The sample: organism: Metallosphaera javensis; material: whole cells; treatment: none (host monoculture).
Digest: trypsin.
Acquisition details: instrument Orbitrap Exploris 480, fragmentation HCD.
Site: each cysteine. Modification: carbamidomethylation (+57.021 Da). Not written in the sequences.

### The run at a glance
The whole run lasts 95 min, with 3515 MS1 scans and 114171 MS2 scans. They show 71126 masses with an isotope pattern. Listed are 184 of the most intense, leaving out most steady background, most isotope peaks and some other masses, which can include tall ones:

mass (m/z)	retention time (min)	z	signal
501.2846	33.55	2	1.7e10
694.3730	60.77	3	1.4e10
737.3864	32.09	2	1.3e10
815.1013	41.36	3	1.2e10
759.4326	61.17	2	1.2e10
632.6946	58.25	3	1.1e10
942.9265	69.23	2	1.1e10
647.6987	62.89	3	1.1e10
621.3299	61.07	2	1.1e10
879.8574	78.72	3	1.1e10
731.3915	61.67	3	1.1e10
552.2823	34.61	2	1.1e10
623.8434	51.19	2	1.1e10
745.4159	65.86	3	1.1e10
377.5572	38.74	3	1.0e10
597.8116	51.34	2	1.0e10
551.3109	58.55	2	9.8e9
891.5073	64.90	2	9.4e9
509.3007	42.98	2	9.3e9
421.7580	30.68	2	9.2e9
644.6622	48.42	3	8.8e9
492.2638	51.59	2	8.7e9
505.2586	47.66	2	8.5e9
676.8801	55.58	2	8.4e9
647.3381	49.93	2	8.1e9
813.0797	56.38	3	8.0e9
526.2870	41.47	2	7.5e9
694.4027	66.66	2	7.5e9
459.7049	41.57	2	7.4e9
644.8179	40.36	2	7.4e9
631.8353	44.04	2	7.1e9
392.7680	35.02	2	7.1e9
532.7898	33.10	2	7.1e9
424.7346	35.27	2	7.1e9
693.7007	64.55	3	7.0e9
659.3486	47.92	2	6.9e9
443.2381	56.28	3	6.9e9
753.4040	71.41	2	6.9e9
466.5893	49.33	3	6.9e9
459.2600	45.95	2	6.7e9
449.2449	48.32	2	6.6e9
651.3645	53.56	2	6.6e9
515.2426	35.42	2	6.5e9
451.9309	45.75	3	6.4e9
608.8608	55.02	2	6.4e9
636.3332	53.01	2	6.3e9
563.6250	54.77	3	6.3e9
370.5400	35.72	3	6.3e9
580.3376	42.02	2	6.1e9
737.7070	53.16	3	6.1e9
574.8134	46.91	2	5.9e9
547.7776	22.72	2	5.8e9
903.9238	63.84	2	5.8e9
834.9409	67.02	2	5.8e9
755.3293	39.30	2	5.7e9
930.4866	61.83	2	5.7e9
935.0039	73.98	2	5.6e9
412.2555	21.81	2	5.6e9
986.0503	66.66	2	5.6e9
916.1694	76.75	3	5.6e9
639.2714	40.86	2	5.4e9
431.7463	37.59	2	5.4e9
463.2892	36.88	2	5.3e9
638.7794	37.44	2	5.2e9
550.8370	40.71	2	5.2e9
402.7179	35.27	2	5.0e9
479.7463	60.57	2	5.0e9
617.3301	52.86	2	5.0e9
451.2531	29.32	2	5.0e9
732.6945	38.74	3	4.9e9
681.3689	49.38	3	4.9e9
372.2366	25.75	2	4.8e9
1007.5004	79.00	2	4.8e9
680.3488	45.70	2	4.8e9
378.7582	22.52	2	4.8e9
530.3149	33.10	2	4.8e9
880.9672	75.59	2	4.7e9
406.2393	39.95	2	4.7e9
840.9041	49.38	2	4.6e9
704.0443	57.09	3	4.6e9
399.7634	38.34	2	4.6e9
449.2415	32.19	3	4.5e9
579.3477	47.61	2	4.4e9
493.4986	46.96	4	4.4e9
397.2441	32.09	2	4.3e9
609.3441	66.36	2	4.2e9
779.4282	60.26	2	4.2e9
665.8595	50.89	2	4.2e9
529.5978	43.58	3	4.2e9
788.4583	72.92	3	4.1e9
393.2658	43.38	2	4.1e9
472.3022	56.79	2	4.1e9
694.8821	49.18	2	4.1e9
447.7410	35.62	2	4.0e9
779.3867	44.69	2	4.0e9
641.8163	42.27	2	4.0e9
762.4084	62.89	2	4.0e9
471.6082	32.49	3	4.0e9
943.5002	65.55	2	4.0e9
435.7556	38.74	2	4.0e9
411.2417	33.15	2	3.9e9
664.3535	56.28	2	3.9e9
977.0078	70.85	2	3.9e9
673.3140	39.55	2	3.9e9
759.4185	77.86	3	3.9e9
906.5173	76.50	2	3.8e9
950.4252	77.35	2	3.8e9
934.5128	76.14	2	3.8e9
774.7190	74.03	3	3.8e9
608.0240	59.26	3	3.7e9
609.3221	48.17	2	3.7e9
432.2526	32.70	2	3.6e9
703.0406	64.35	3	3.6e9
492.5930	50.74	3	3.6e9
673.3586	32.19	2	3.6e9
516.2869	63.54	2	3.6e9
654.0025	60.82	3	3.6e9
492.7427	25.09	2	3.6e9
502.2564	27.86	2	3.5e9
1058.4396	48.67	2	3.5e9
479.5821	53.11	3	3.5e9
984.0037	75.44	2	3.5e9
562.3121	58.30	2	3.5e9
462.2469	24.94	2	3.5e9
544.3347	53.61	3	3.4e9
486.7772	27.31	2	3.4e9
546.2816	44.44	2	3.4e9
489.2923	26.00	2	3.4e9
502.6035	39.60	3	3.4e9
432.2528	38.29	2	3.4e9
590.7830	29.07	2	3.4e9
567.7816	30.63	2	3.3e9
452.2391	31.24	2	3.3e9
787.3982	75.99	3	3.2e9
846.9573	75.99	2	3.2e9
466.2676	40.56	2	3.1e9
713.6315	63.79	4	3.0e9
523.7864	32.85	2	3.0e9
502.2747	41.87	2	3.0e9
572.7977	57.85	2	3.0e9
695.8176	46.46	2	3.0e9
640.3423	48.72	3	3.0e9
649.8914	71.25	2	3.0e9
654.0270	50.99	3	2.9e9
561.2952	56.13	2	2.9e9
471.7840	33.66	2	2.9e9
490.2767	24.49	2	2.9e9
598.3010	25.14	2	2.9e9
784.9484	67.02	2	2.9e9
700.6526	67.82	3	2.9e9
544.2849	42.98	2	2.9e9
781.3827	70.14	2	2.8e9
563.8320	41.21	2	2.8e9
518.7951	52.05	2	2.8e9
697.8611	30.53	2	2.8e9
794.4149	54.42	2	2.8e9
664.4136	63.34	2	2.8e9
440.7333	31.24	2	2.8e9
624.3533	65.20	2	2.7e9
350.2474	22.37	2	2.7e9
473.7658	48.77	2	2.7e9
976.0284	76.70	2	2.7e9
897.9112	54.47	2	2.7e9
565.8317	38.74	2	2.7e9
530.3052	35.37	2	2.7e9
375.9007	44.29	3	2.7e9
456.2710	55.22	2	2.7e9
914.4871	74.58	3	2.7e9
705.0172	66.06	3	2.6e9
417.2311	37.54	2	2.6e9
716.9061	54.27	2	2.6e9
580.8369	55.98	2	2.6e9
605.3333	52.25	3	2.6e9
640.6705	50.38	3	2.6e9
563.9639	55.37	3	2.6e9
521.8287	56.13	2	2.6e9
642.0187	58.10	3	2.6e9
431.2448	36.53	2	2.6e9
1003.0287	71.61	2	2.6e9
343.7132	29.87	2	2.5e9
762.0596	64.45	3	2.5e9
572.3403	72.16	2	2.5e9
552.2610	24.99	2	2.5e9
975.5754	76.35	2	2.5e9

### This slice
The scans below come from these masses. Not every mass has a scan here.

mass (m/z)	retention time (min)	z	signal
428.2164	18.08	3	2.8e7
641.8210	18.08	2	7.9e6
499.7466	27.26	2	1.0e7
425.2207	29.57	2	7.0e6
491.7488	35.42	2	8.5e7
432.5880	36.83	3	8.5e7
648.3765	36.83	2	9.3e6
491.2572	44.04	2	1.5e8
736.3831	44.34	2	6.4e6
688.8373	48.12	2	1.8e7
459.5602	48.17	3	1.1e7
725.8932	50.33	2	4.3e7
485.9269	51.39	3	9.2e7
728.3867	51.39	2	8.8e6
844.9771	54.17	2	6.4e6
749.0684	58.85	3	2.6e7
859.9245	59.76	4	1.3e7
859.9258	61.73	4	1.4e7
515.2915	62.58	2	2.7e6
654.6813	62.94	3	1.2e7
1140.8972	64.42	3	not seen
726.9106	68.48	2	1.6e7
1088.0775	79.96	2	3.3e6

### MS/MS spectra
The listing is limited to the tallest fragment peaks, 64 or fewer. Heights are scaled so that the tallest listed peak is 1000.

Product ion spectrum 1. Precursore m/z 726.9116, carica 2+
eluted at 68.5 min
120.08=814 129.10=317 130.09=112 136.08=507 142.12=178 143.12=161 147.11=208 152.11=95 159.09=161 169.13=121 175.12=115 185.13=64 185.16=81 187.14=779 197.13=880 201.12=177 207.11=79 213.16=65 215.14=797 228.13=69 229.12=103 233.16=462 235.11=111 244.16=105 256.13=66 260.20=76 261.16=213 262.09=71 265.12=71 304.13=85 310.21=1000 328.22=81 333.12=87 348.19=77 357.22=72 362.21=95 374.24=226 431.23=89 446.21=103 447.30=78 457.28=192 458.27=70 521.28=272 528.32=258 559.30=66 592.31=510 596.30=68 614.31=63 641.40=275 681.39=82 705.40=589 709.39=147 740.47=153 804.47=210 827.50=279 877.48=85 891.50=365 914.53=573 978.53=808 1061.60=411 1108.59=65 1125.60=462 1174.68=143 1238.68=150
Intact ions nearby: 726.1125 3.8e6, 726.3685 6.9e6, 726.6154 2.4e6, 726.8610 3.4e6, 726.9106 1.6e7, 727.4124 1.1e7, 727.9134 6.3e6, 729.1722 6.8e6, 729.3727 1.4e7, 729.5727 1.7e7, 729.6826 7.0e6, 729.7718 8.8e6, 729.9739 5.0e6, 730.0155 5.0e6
Candidates:
- LTLFSSVLAM[Oxidation]NLK (99%)
Ions assigned: 310.21 b3-H2O, 197.13 b2-H2O, 120.08 F immonium, 978.53 y9, 215.14 b2, 187.14 a2, 705.40 y6, 914.53 b9-H2O, 592.31 y5, 233.16 int LF-CO, 1125.60 y10, 1061.60 y10-CH4SO, 891.50 y8, 129.10 y1-H2O, 827.50 y8-CH4SO, 641.40 y6-CH4SO, 521.28 y4, 528.32 y5-CH4SO, 374.24 y3, 261.16 int LF, 804.47 y7, 147.11 y1, 457.28 b4-H2O, 740.47 y7-CH4SO, 1238.68 y11, 1174.68 y11-CH4SO, 130.09 y1-NH3, 235.11 int FS, 446.21 int LAM[Oxidation]N, 362.21 int TLF, 333.12 int AM[Oxidation]N, 328.22 b3, 185.16 int VL-CO, 207.11 int FS-CO, 348.19 int LFS, 260.20 y2, 262.09 int M[Oxidation]N, 228.13 int NL, 213.16 int VL, 185.13 int LA

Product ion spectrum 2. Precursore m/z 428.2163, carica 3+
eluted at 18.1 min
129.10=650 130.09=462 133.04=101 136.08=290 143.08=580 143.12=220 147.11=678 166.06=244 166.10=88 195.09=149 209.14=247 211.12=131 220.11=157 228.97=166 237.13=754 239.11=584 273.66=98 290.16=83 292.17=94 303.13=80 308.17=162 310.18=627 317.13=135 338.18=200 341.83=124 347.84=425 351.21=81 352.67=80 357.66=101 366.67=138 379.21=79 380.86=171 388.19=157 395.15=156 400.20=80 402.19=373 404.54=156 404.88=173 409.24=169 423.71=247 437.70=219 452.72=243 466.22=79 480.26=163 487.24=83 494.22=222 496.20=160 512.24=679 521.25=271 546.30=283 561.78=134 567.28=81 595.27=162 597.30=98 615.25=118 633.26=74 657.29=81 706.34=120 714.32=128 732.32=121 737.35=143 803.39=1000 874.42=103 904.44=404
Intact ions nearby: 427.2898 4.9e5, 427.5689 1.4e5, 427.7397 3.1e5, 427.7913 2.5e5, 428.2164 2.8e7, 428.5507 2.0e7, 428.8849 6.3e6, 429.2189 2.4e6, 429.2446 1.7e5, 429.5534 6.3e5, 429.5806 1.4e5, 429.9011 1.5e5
Candidates:
- AAVHTPCHVYK (99%)
Ions assigned: 803.39 y6, 237.13 int VH, 512.24 y8-H2O++, 147.11 y1, 129.10 y1-H2O, 310.18 y2, 239.11 int HT, 143.08 b2, 130.09 y1-NH3, 347.84 y8+++, 904.44 y7, 402.19 y6++, 136.08 Y immonium, 546.30 y4, 521.25 y8++, 209.14 int VH-CO, 452.72 y7++, 494.22 int PCHV, 437.70 b8++, 338.18 int VHT, 404.88 y10+++ isotope, 380.86 y9+++, 409.24 y3, 480.26 b5, 308.17 int AVH, 496.20 int HTPC, 404.54 y10+++, 395.15 int PCH, 737.35 b7, 561.78 y9-H2O++, 211.12 int HT-CO, 706.34 y5, 133.04 C(cam) immonium, 273.66 y4++, 597.30 y10-H2O++, 487.24 b9++, 351.21 a4, 657.29 int PCHVY, 400.20 int HVY, 379.21 b4

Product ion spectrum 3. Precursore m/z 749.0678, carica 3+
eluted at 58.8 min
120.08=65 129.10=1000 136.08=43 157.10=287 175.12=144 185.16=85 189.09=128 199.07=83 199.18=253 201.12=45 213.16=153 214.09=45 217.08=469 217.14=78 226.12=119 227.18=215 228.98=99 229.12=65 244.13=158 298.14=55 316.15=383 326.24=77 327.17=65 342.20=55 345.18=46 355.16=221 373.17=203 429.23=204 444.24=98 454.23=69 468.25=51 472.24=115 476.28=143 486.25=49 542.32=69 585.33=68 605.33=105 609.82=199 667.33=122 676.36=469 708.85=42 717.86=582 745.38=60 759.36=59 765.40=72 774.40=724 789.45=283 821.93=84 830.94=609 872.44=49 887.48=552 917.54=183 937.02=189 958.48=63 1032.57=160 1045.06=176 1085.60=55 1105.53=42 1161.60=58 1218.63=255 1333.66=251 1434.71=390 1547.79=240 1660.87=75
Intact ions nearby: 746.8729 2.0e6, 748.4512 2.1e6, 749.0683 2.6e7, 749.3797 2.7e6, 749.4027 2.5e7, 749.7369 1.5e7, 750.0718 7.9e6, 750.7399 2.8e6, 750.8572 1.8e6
Candidates:
- GVSEVIILTDGEDKIAETTVR (99%)
Ions assigned: 129.10 a2, 774.40 y14++, 830.94 y15++, 717.86 y13++, 887.48 y16++, 217.08 int SE, 676.36 y6, 1434.71 y13, 316.15 int VSE, 157.10 b2, 789.45 y7, 1218.63 y11, 199.18 int II-CO, 1333.66 y12, 1547.79 y14, 355.16 b4-H2O, 227.18 int II, 429.23 int SEVI, 373.17 b4, 609.82 y11++, 937.02 y17++, 917.54 y8, 1045.06 y19++, 1032.57 y9, 244.13 b3, 213.16 int VI, 175.12 y1, 476.28 y4, 189.09 int SE-CO, 667.33 y12++, 226.12 b3-H2O, 472.24 b5, 605.33 y5, 444.24 a5, 185.16 int VI-CO, 821.93 y15-H2O++, 199.07 int SE-H2O, 326.24 int VII, 1660.87 y15, 454.23 b5-H2O, 585.33 b6, 229.12 int EV, 298.14 int VSE-H2O, 342.20 int EVI, 486.25 int EDKI, 345.18 a4, 201.12 int TV, 708.85 y13-H2O++

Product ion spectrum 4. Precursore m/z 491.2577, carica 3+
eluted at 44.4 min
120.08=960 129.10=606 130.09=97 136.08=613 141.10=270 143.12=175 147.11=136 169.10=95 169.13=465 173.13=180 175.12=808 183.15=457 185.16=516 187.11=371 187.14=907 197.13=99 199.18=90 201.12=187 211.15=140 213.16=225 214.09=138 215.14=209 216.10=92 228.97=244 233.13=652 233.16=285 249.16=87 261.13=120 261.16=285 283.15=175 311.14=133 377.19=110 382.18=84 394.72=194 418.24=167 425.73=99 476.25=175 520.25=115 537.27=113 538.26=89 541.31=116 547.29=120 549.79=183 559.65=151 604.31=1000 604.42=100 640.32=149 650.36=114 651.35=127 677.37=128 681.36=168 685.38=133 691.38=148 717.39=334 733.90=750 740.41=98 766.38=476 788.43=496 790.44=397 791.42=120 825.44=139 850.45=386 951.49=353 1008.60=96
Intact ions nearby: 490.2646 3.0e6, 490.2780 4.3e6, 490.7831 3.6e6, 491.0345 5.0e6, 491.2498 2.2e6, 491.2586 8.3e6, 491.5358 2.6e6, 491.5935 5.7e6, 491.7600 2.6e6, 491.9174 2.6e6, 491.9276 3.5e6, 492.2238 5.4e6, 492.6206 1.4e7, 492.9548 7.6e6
Candidates:
- M[Oxidation]IIFYAIGEKDR (99%)
Ions assigned: 604.31 y5, 120.08 F immonium, 175.12 y1, 233.13 a2, 136.08 Y immonium, 788.43 y7, 850.45 b7-H2O, 951.49 y8, 717.39 y6, 394.72 y7++, 549.79 y9++, 476.25 y8++, 418.24 y3, 691.38 b6-CH4SO, 261.13 b2, 197.13 b2-CH4SO, 382.18 int FYA

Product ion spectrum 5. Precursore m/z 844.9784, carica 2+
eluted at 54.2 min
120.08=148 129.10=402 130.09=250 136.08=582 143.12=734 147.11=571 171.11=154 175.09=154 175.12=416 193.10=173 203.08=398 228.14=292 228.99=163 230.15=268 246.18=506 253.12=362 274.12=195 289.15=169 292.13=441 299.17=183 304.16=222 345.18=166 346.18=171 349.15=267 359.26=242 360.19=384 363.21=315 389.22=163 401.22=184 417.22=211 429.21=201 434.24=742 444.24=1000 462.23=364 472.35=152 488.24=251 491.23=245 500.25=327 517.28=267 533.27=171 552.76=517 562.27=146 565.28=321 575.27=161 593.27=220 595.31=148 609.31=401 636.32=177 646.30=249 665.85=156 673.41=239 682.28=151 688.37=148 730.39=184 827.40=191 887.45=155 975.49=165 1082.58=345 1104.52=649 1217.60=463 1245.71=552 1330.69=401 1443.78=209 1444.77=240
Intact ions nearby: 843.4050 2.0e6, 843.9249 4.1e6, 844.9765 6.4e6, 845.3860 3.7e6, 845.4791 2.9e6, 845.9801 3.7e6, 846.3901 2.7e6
Candidates:
- VSK[Methyl]DPFTGEEILLVK (50%)
- VSKD[Methyl]PFTGEEILLVK (35%)
- something else (15%)
Ions assigned for the first candidate: 444.24 b4, 1104.52 b10, 147.11 y1, 1245.71 y11, 552.76 b10++, 246.18 y2, 1217.60 b11, 129.10 y1-H2O, 609.31 b11++, 1330.69 b12, 488.24 b9++, 130.09 y1-NH3, 359.26 y3, 1443.78 b13, 346.18 int PFT, 975.49 b9, 665.85 b12++, 472.35 y4, 120.08 F immonium, 688.37 b6

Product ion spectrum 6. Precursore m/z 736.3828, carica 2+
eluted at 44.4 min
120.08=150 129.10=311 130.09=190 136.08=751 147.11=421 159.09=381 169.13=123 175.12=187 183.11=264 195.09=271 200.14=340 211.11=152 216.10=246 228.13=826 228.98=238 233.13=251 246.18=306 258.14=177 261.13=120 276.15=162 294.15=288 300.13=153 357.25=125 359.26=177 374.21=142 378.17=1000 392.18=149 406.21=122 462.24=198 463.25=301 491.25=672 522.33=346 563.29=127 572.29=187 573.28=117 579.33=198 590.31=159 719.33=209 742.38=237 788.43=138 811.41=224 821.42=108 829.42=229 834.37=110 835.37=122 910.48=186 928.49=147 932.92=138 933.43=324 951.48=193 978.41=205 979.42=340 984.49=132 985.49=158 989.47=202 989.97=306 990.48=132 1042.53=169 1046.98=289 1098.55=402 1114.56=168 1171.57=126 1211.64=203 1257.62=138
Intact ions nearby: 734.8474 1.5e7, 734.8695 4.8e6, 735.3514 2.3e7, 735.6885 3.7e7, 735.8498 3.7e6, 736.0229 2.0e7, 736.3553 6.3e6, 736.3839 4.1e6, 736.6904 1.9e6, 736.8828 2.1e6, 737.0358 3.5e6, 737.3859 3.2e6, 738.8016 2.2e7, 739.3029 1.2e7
The same neutral mass as scan 4, at another charge and at about the same time. The peaks in common include that scan's b2, y1, y7 and y8.
Candidates:
- M[Oxidation]IIFYAIGEKDR (90%)
Ions assigned: 136.08 Y immonium, 1098.55 y9, 233.13 a2, 1211.64 y10, 951.48 y8, 175.12 y1, 120.08 F immonium, 374.21 b3, 788.43 y7, 261.13 b2

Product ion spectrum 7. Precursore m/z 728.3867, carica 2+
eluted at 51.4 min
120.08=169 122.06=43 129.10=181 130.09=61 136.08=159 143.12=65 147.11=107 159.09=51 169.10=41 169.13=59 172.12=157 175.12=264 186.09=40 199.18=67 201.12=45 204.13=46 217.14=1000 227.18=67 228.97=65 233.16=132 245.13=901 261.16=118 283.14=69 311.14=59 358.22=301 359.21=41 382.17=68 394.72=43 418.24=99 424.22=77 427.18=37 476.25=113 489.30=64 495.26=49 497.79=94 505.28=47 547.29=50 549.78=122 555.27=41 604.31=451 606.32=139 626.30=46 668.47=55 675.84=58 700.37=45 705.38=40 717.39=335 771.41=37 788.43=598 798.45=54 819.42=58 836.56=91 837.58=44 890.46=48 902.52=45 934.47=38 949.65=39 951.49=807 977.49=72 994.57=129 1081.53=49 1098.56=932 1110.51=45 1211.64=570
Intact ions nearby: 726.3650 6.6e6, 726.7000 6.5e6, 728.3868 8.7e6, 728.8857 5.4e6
Compared with scan 6, this peptide measures about 15.99 Da lighter. Shared peaks include scan 6's y1, y7, y8, y9 and y10. Shifted by that mass: scan 6's b2 to 245.13, b3 to 358.22.
Candidates:
- MIIFYAIGEKDR (99%)
Ions assigned: 217.14 a2, 1098.56 y9, 245.13 b2, 951.49 y8, 788.43 y7, 1211.64 y10, 604.31 y5, 717.39 y6, 358.22 b3, 175.12 y1, 120.08 F immonium, 136.08 Y immonium, 606.32 y10++, 233.16 int IF-CO, 549.78 y9++, 261.16 int IF, 476.25 y8++, 418.24 y3, 424.22 int IFY, 283.14 int FY-CO, 382.17 int FYA, 199.18 int II-CO, 227.18 int II, 311.14 int FY, 547.29 y4, 495.26 int IFYA, 1081.53 y9-NH3, 505.28 b4, 394.72 y7++, 934.47 y8-NH3, 771.41 y7-NH3

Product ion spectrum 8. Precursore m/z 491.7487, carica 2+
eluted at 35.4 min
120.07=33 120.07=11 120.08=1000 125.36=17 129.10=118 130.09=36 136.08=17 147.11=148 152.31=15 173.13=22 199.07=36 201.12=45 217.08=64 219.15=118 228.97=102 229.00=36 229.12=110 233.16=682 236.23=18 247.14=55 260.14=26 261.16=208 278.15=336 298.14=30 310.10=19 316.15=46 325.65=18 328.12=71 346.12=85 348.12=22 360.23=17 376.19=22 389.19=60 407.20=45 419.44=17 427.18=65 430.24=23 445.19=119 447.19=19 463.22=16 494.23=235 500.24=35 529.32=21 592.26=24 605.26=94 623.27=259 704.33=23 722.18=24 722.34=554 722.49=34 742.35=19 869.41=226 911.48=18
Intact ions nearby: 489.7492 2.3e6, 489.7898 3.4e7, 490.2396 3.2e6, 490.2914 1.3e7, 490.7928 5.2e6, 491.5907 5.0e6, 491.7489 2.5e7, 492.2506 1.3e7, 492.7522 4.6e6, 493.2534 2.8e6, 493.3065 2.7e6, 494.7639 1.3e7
Candidates:
- LFVESEMK (99%)
Ions assigned: 120.08 F immonium, 233.16 a2, 722.34 y6, 278.15 y2, 623.27 y5, 494.23 y4, 869.41 y7, 261.16 b2, 147.11 y1, 445.19 int VESE, 129.10 y1-H2O, 219.15 int FV-CO, 229.12 int VE, 605.26 y5-H2O, 346.12 int ESE, 328.12 int ESE-H2O, 217.08 int ES, 389.19 y3-H2O, 247.14 int FV, 316.15 int VES, 201.12 int VE-CO, 407.20 y3, 199.07 int ES-H2O, 130.09 y1-NH3, 298.14 int VES-H2O, 260.14 y2-H2O, 704.33 y6-H2O, 348.12 int SEM, 463.22 int FVES

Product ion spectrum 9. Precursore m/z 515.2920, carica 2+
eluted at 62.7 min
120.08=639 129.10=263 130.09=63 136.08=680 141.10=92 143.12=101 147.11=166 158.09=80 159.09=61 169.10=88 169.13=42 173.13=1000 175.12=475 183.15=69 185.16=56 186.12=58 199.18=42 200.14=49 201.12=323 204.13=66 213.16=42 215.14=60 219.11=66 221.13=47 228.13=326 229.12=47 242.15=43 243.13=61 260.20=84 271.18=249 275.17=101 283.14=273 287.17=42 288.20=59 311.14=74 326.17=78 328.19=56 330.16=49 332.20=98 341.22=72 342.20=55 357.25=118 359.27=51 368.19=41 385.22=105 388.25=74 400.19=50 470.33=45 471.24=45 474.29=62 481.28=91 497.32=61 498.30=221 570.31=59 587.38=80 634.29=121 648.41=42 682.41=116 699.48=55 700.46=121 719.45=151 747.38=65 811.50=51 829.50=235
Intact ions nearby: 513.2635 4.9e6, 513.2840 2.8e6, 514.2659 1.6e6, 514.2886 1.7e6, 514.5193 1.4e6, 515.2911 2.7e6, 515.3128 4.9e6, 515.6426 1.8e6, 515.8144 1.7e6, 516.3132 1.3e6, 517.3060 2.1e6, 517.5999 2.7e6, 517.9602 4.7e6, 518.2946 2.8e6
Candidates:
- YFAFLLAGK (90%)
Ions assigned: 136.08 Y immonium, 120.08 F immonium, 283.14 a2, 129.10 y1-H2O, 147.11 y1, 719.45 y7, 275.17 y3, 332.20 int AFL, 388.25 y4, 311.14 b2, 204.13 y2, 130.09 y1-NH3, 186.12 y2-H2O, 242.15 int LAG, 648.41 y6

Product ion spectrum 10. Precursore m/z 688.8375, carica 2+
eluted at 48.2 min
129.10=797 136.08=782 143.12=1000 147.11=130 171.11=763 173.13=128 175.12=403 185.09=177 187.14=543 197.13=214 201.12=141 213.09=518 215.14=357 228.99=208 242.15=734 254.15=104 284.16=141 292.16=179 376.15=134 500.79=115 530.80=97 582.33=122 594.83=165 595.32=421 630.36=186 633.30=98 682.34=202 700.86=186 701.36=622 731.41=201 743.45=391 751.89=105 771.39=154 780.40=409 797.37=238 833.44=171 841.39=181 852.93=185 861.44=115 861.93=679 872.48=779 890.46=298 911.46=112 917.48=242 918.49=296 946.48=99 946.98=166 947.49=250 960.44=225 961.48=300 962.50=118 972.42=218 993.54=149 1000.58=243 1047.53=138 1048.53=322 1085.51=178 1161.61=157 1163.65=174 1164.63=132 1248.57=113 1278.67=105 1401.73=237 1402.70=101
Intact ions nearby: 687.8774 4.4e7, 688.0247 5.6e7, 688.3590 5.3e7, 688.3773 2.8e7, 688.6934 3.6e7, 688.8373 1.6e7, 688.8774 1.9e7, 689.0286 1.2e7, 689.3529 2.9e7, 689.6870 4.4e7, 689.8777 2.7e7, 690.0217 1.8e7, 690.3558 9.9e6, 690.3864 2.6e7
Candidates:
- KYLMFGDAFER (90%)
Ions assigned: 136.08 Y immonium, 175.12 y1, 972.42 y8, 841.39 y7, 292.16 b2, 1085.51 y9, 1248.57 y10

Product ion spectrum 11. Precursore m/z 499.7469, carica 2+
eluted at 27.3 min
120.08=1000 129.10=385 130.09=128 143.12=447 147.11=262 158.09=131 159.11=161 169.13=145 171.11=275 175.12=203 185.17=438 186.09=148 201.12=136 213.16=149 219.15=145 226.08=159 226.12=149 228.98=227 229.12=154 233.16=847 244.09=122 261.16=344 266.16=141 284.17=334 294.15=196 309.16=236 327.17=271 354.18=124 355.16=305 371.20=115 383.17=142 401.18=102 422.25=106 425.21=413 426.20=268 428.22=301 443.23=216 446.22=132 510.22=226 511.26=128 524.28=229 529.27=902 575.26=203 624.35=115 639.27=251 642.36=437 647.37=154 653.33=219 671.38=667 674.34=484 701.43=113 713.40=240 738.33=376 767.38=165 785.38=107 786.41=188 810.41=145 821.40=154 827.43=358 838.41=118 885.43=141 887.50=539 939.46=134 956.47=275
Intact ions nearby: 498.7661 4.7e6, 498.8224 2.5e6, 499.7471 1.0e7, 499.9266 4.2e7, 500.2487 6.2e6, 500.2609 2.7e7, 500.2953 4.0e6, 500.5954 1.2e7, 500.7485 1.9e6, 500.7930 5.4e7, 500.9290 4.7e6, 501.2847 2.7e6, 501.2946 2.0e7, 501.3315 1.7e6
Compared with scan 8, this peptide measures about 16.00 Da heavier. Recurring here: that scan's b2 and y1. Shifted by that mass: that scan's y2 to 294.15, y4 to 510.22, y5 to 639.27, y6 to 738.33.
Candidates:
- LFVESEM[Oxidation]K (99%)
Ions assigned: 120.08 F immonium, 233.16 a2, 674.34 y6-CH4SO, 129.10 y1-H2O, 738.33 y6, 261.16 b2, 147.11 y1, 639.27 y5, 510.22 y4, 294.15 y2, 446.22 y4-CH4SO, 130.09 y1-NH3

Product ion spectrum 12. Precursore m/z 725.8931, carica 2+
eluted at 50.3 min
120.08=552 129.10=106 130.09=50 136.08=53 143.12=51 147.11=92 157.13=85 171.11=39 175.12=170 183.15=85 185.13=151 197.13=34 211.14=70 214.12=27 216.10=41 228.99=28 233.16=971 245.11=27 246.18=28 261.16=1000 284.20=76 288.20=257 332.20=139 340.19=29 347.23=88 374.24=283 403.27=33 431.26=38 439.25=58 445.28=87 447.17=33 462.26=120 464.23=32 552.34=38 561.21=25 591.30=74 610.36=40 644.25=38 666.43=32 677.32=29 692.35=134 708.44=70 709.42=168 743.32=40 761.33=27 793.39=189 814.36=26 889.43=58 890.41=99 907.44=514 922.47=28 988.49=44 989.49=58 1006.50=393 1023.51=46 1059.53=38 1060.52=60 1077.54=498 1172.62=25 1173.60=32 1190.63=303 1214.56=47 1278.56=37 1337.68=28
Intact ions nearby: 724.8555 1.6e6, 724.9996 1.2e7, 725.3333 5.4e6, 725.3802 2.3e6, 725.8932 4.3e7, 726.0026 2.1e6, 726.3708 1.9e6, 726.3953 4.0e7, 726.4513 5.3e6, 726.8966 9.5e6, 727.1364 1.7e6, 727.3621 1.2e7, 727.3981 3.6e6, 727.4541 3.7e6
Candidates: no peptide assigned

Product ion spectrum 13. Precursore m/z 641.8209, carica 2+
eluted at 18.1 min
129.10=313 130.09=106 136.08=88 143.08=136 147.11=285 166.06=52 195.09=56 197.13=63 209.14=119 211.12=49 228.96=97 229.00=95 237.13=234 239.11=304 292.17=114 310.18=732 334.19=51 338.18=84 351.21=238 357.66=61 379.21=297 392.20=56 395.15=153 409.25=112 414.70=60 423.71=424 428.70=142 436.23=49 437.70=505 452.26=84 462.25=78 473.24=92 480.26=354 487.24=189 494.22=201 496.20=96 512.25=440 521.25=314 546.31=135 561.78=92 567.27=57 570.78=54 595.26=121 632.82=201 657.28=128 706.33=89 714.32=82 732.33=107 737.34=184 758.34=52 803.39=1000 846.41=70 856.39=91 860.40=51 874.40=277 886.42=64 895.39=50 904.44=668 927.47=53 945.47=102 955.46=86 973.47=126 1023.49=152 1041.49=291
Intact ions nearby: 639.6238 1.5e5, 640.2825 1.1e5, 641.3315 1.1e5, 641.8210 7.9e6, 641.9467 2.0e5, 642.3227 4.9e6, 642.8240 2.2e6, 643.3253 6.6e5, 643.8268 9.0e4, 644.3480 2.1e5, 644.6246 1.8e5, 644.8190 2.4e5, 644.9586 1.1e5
Same neutral mass as scan 2, at another charge and at about the same time. The peaks in common include that scan's b9++, y1, y2, y3, y5, y6, y7 and y8++.
Candidates:
- AAVHTPCHVYK (99%)
Ions assigned: 803.39 y6, 310.18 y2, 904.44 y7, 437.70 b8++, 512.25 y8-H2O++, 480.26 b5, 521.25 y8++, 129.10 y1-H2O, 239.11 int HT, 379.21 b4, 1041.49 y8, 147.11 y1, 874.40 b8, 351.21 a4, 237.13 int VH, 494.22 int PCHV, 632.82 precursor-H2O++, 487.24 b9++, 737.34 b7, 395.15 int PCH, 1023.49 y8-H2O, 428.70 b8-H2O++, 143.08 b2, 657.28 int PCHVY, 973.47 b9, 209.14 int VH-CO, 292.17 y2-H2O, 409.25 y3, 130.09 y1-NH3, 945.47 a9, 496.20 int HTPC, 561.78 y9-H2O++, 856.39 b8-H2O, 706.33 y5, 136.08 Y immonium, 955.46 b9-H2O, 452.26 a5, 338.18 int VHT, 462.25 b5-H2O, 846.41 a8, 886.42 y7-H2O, 570.78 y9++, 211.12 int HT-CO

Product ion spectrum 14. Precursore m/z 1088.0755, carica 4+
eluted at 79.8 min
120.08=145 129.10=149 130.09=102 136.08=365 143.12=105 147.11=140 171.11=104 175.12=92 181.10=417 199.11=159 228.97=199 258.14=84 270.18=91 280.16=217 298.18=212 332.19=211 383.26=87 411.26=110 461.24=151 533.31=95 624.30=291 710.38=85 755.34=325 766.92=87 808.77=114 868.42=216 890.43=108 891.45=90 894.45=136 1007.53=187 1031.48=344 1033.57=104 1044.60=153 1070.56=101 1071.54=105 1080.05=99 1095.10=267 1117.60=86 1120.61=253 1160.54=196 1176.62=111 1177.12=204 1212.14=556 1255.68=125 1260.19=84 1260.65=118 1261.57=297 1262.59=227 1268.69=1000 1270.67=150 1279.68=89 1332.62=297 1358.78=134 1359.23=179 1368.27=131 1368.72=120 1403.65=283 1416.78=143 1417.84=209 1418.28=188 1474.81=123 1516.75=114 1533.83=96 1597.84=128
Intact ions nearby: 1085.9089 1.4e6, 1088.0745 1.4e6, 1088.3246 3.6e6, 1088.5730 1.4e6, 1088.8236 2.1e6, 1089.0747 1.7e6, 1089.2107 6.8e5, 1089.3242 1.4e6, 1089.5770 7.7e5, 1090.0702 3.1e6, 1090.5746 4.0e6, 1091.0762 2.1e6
Candidates:
- DNIPFHAVILPAMLLASEK[Methyl]NYALPTVIAATEYLMYEGQK (65%)
- DNIPFHAVILPAMLLASE[Methyl]KNYALPTVIAATEYLMYEGQK (20%)
- something else (15%)
Ions assigned for the first candidate: 1268.69 b23++, 1212.14 b22++, 181.10 int PT-H2O, 136.08 Y immonium, 1031.48 y8, 755.34 y6, 1261.57 y10, 1332.62 y11, 624.30 y5, 1403.65 y12, 1095.10 b20++, 1120.61 b10, 280.16 int PTV-H2O, 868.42 y7, 298.18 int PTV, 332.19 y3, 1177.12 b21++ isotope, 1160.54 y9, 1007.53 b9, 1359.23 b25-NH3++, 199.11 int PT, 461.24 y4, 129.10 y1-H2O, 120.08 F immonium, 147.11 y1, 894.45 b8, 1516.75 y13, 1176.62 b21++, 411.26 int LPTV, 143.12 int AV-CO, 171.11 int AV, 130.09 y1-NH3, 766.92 b14++, 710.38 b13++, 258.14 y2-NH3

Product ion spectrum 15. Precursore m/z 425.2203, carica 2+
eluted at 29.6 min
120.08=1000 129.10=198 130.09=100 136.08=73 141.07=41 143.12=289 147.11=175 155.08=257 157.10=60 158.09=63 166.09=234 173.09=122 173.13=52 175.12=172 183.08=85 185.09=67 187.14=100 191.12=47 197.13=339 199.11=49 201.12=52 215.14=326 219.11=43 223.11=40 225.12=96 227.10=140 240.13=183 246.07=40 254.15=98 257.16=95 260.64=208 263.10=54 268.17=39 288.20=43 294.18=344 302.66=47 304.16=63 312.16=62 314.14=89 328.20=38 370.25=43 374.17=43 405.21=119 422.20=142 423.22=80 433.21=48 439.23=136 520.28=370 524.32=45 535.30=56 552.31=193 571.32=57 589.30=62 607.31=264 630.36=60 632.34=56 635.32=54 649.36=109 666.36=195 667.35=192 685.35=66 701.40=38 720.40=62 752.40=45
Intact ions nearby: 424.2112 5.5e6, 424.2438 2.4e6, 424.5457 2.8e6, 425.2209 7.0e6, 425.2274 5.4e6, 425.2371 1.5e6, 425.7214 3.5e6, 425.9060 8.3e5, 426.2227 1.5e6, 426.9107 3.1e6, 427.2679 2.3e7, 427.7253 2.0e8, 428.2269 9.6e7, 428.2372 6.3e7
Candidates:
- ELSPEFK (98%)
Ions assigned: 120.08 F immonium, 520.28 y4, 294.18 y2, 215.14 a2, 607.31 y5, 260.64 y4++, 129.10 y1-H2O, 147.11 y1, 227.10 int PE, 405.21 y3-H2O, 130.09 y1-NH3, 225.12 b2-H2O, 314.14 int SPE, 423.22 y3, 185.09 int SP, 304.16 y5++, 312.16 b3-H2O, 589.30 y5-H2O, 720.40 y6, 157.10 int SP-CO, 201.12 int LS, 173.13 int LS-CO, 199.11 int PE-CO, 374.17 int PEF

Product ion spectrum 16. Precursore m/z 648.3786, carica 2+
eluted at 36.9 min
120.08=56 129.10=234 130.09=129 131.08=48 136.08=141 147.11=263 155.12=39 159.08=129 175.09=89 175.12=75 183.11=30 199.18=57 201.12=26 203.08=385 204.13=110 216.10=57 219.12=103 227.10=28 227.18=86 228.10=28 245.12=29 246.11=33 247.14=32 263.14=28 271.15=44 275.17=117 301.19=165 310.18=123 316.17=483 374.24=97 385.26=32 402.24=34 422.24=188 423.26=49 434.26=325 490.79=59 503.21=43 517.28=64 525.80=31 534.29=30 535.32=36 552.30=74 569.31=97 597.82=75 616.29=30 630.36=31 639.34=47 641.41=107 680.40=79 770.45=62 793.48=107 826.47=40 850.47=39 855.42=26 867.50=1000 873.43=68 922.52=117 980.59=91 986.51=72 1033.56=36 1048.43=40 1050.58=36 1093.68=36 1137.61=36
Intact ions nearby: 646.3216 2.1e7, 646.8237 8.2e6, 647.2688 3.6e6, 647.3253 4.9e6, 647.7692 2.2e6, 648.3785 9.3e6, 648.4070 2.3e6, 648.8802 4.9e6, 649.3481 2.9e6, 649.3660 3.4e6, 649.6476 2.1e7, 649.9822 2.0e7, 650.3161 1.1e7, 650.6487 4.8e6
Candidates:
- MALLPEGAKPIR (99%)
Ions assigned: 867.50 y8, 316.17 b3, 203.08 b2, 434.26 y8++, 641.41 y6, 980.59 y9, 175.09 a2, 227.18 int LL, 175.12 y1, 770.45 y7, 490.79 y9++, 199.18 int LL-CO, 850.47 y8-NH3, 1093.68 y10, 385.26 y3, 227.10 int PE

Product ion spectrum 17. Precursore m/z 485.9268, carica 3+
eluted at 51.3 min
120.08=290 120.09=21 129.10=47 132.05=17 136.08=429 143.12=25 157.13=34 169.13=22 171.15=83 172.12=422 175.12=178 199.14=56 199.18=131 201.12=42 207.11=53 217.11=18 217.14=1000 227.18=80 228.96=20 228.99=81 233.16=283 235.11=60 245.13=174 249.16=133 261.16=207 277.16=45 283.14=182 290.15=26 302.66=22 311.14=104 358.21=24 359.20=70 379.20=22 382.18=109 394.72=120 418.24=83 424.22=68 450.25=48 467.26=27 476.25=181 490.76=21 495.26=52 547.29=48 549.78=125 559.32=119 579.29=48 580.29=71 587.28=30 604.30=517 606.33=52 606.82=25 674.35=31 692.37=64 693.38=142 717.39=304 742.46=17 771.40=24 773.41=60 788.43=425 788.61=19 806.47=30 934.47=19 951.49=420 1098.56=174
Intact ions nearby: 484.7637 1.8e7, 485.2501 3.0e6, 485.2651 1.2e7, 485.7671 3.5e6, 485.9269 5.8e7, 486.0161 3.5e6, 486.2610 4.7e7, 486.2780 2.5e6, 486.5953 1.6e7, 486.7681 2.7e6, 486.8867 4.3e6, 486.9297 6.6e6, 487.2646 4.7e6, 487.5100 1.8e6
Same neutral mass as scan 7, in a different charge state and at about the same time. Recurring here: that scan's y6, y7, y7++, y8, y8++, y9, y9++ and y10++.
Candidates:
- MIIFYAIGEKDR (99%)
Ions assigned: 217.14 a2, 604.30 y5, 136.08 Y immonium, 788.43 y7, 951.49 y8, 717.39 y6, 120.08 F immonium, 233.16 int IF-CO, 261.16 int IF, 283.14 int FY-CO, 476.25 y8++, 175.12 y1, 245.13 b2, 1098.56 y9, 199.18 int II-CO, 549.78 y9++, 394.72 y7++, 382.18 int FYA, 311.14 int FY, 418.24 y3, 227.18 int II, 359.20 y6++, 424.22 int IFY, 235.11 int YA, 207.11 int YA-CO, 495.26 int IFYA, 606.33 y10++, 547.29 y4, 587.28 y5-NH3, 290.15 y2, 771.40 y7-NH3, 302.66 y5++, 934.47 y8-NH3

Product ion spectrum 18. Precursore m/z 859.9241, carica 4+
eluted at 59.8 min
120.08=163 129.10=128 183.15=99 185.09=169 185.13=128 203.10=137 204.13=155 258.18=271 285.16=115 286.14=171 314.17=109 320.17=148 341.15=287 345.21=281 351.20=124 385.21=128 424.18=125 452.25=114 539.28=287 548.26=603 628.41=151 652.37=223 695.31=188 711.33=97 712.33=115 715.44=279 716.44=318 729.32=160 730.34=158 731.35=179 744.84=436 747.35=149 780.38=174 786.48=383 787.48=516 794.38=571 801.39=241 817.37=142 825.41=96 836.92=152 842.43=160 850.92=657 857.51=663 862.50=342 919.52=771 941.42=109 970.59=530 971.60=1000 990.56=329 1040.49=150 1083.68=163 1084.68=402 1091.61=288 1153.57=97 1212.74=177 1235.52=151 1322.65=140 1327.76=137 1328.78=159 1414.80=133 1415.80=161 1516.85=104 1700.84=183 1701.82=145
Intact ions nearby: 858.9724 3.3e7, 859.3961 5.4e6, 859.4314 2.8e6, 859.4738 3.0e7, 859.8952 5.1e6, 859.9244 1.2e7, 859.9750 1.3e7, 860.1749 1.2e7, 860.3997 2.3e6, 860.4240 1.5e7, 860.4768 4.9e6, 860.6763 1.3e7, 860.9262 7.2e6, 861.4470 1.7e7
Candidates:
- RYPMPGDKADEEVVIPAGDTGM[Oxidation]TAGPILSTFGK (99%)
Ions assigned: 919.52 y9, 850.92 b15++, 548.26 b4, 794.38 b14++, 744.84 b13++, 862.50 y8, 990.56 y10, 1091.61 y11, 341.15 int PAGD, 539.28 y5, 652.37 y6, 695.31 b12++, 1700.84 b15, 120.08 F immonium, 204.13 y2, 320.17 b2, 817.37 b7, 129.10 y1-H2O, 351.20 y3, 452.25 y4

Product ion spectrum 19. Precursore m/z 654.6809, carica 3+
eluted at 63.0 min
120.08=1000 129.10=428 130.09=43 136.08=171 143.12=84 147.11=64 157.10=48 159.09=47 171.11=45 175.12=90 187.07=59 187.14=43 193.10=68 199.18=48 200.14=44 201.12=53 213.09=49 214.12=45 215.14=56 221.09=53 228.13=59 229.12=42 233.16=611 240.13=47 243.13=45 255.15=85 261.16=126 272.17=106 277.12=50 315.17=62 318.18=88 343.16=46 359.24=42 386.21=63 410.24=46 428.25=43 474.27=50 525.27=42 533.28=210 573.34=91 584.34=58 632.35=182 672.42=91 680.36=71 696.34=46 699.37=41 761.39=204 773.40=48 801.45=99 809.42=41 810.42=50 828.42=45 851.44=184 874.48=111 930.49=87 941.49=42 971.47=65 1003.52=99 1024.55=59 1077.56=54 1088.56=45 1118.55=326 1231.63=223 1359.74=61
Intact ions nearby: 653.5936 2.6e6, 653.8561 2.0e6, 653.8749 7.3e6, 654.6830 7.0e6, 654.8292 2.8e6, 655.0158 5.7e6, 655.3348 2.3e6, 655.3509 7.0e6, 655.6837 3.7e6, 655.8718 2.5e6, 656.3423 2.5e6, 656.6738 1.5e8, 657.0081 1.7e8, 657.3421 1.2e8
Candidates:
- FIGVGEKIDELEVFNPR (99%)
Ions assigned: 120.08 F immonium, 233.16 a2, 129.10 int GV-CO, 1118.55 y9, 1231.63 y10, 533.28 y4, 761.39 y6, 851.44 y15++, 632.35 y5, 261.16 b2, 874.48 y7, 272.17 y2, 1003.52 y8, 175.12 y1, 318.18 b3, 255.15 y2-NH3, 143.12 int IG-CO, 680.36 y11++, 386.21 y3, 315.17 int GEK, 1359.74 y11, 187.07 int GE, 215.14 int EL-CO, 201.12 int ID-CO, 474.27 b5, 773.40 y13++, 157.10 int GV, 343.16 int GVGE, 243.13 int EL, 171.11 int IG, 1088.56 b10, 214.12 int GVG, 428.25 int GEKI, 229.12 int ID

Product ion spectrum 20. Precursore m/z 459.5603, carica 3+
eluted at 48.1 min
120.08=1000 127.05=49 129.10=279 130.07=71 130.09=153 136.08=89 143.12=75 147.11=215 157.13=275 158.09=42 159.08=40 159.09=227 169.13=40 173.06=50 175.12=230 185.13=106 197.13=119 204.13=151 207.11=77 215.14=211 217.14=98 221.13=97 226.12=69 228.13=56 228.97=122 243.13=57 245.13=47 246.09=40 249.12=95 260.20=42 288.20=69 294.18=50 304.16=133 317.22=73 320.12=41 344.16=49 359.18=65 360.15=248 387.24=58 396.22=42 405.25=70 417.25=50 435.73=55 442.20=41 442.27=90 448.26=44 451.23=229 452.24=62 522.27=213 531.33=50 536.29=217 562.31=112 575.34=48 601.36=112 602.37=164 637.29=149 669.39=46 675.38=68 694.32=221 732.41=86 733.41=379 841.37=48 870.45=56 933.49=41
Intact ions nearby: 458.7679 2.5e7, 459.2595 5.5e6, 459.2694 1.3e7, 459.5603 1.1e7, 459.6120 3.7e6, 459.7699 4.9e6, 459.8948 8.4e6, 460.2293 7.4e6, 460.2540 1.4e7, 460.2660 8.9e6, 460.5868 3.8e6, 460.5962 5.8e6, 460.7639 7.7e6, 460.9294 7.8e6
Candidates:
- KYLMFGDAFER (99%)
Ions assigned: 120.08 F immonium, 175.12 y1, 451.23 y3, 694.32 y6, 536.29 b4, 522.27 y4, 637.29 y5, 304.16 y2, 136.08 Y immonium, 405.25 b3, 226.12 y3++, 387.24 b3-H2O, 158.09 y1-NH3, 320.12 int FGD

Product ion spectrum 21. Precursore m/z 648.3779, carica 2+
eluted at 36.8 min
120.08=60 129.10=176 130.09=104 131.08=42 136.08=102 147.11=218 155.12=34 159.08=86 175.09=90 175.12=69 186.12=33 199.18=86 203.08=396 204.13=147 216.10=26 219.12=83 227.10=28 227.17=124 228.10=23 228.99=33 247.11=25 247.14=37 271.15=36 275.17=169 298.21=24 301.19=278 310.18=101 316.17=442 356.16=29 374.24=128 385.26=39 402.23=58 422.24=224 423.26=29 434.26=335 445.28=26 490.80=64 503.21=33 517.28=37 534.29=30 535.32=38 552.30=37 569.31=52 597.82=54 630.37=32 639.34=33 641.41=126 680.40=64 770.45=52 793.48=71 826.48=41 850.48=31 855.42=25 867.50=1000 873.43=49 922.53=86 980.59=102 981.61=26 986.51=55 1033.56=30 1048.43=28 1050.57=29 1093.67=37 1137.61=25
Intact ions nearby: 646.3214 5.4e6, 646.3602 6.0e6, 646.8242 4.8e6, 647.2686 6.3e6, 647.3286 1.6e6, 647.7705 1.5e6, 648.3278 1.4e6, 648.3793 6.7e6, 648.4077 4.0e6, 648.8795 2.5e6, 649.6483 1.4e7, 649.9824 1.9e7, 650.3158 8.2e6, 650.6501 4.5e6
Same precursor as scan 16 and at about the same time. The peaks in common include scan 16's y3, y6, y7, y8, y8++, y9, y9++ and y10.
Candidates:
- MALLPEGAKPIR (99%)
Ions assigned: 867.50 y8, 316.17 b3, 203.08 b2, 434.26 y8++, 641.41 y6, 227.17 int LL, 980.59 y9, 175.09 a2, 199.18 int LL-CO, 175.12 y1, 490.80 y9++, 770.45 y7, 385.26 y3, 1093.67 y10, 850.48 y8-NH3, 227.10 int PE, 298.21 int ALL

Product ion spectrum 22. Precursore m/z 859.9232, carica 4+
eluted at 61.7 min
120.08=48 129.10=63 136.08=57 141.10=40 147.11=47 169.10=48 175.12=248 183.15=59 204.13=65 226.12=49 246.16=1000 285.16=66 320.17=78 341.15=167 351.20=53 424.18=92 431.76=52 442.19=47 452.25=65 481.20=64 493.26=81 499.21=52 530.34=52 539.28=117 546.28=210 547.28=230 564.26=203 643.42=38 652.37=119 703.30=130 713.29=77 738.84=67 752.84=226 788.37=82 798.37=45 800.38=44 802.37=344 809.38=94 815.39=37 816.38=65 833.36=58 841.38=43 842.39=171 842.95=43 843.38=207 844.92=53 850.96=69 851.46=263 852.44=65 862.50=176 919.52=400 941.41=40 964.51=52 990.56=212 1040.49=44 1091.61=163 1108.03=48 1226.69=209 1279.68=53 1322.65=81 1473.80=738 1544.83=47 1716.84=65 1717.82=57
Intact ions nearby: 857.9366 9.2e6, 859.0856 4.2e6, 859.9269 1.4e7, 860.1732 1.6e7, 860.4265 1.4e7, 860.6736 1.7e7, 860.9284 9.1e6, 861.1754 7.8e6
Same precursor as scan 18, but 2 min later. A modification may sit on another residue here, which would move the fragments between the two sites. The peaks in common include that scan's y3, y4, y5, y6, y8, y9, y10 and y11.
Candidates:
- RYPM[Oxidation]PGDKADEEVVIPAGDTGMTAGPILSTFGK (99%)
Ions assigned: 919.52 y9, 802.37 b14++, 752.84 b13++, 990.56 y10, 564.26 b4, 862.50 y8, 341.15 int PAGD, 1091.61 y11, 703.30 b12++, 652.37 y6, 539.28 y5, 320.17 b2, 452.25 y4, 816.38 b23+++, 204.13 y2, 1716.84 b15, 129.10 y1-H2O, 833.36 b7, 136.08 Y immonium, 1279.68 y13, 351.20 y3, 431.76 y8++, 499.21 int PAGDTG, 226.12 int PAG, 120.08 F immonium, 1108.03 b21++, 147.11 y1, 442.19 int PAGDT

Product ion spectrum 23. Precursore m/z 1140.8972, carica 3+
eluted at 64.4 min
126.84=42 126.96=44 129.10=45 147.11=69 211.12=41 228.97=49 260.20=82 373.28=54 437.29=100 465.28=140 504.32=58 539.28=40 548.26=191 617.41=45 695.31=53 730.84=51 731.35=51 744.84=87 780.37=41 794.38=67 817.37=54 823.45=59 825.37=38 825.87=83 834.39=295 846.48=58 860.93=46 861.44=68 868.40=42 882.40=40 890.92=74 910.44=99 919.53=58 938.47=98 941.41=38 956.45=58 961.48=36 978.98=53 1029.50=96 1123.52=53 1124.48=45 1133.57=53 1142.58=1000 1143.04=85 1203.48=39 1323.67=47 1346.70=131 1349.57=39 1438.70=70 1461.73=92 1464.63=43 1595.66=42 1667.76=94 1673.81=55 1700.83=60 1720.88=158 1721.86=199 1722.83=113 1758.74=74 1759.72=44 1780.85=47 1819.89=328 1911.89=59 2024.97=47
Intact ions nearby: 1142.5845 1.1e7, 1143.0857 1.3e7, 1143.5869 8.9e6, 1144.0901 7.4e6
Compared with scan 22, this peptide measures about 15.99 Da lighter. Shared peaks include that scan's y1, y5 and y9. Moved by the same mass, divided by the ion's charge: that scan's b4 to 548.26, b7 to 817.37, b12++ to 695.31, b13++ to 744.84, b14++ to 794.38.
Candidates:
- RYPMPGDKADEEVVIPAGDTGMTAGPILSTFGK (90%)
Ions assigned: 548.26 b4, 744.84 b13++, 890.92 b16-NH3++, 147.11 y1, 861.44 y18++ isotope, 794.38 b14++, 1700.83 b15, 919.53 y9, 817.37 b7, 695.31 b12++, 1780.85 b16-NH3, 860.93 y18++, 129.10 y1-H2O, 539.28 y5

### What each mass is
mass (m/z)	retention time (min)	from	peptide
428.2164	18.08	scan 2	AAVHTPCHVYK
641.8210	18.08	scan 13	AAVHTPCHVYK
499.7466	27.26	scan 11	LFVESEM[Oxidation]K
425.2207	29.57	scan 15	ELSPEFK
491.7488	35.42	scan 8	LFVESEMK
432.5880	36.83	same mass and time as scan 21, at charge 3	MALLPEGAKPIR
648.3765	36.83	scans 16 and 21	MALLPEGAKPIR
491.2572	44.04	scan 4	M[Oxidation]IIFYAIGEKDR
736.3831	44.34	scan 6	M[Oxidation]IIFYAIGEKDR
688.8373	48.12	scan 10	KYLMFGDAFER
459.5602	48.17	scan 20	KYLMFGDAFER
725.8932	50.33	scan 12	unknown
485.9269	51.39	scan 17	MIIFYAIGEKDR
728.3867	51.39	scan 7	MIIFYAIGEKDR
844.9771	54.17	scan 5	VSK[Methyl]DPFTGEEILLVK (site uncertain)
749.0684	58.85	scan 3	GVSEVIILTDGEDKIAETTVR
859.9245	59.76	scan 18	RYPMPGDKADEEVVIPAGDTGM[Oxidation]TAGPILSTFGK
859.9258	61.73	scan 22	RYPM[Oxidation]PGDKADEEVVIPAGDTGMTAGPILSTFGK
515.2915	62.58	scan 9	YFAFLLAGK
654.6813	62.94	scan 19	FIGVGEKIDELEVFNPR
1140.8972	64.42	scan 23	RYPMPGDKADEEVVIPAGDTGMTAGPILSTFGK
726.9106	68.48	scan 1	LTLFSSVLAM[Oxidation]NLK
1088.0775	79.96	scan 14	DNIPFHAVILPAMLLASEK[Methyl]NYALPTVIAATEYLMYEGQK (site uncertain)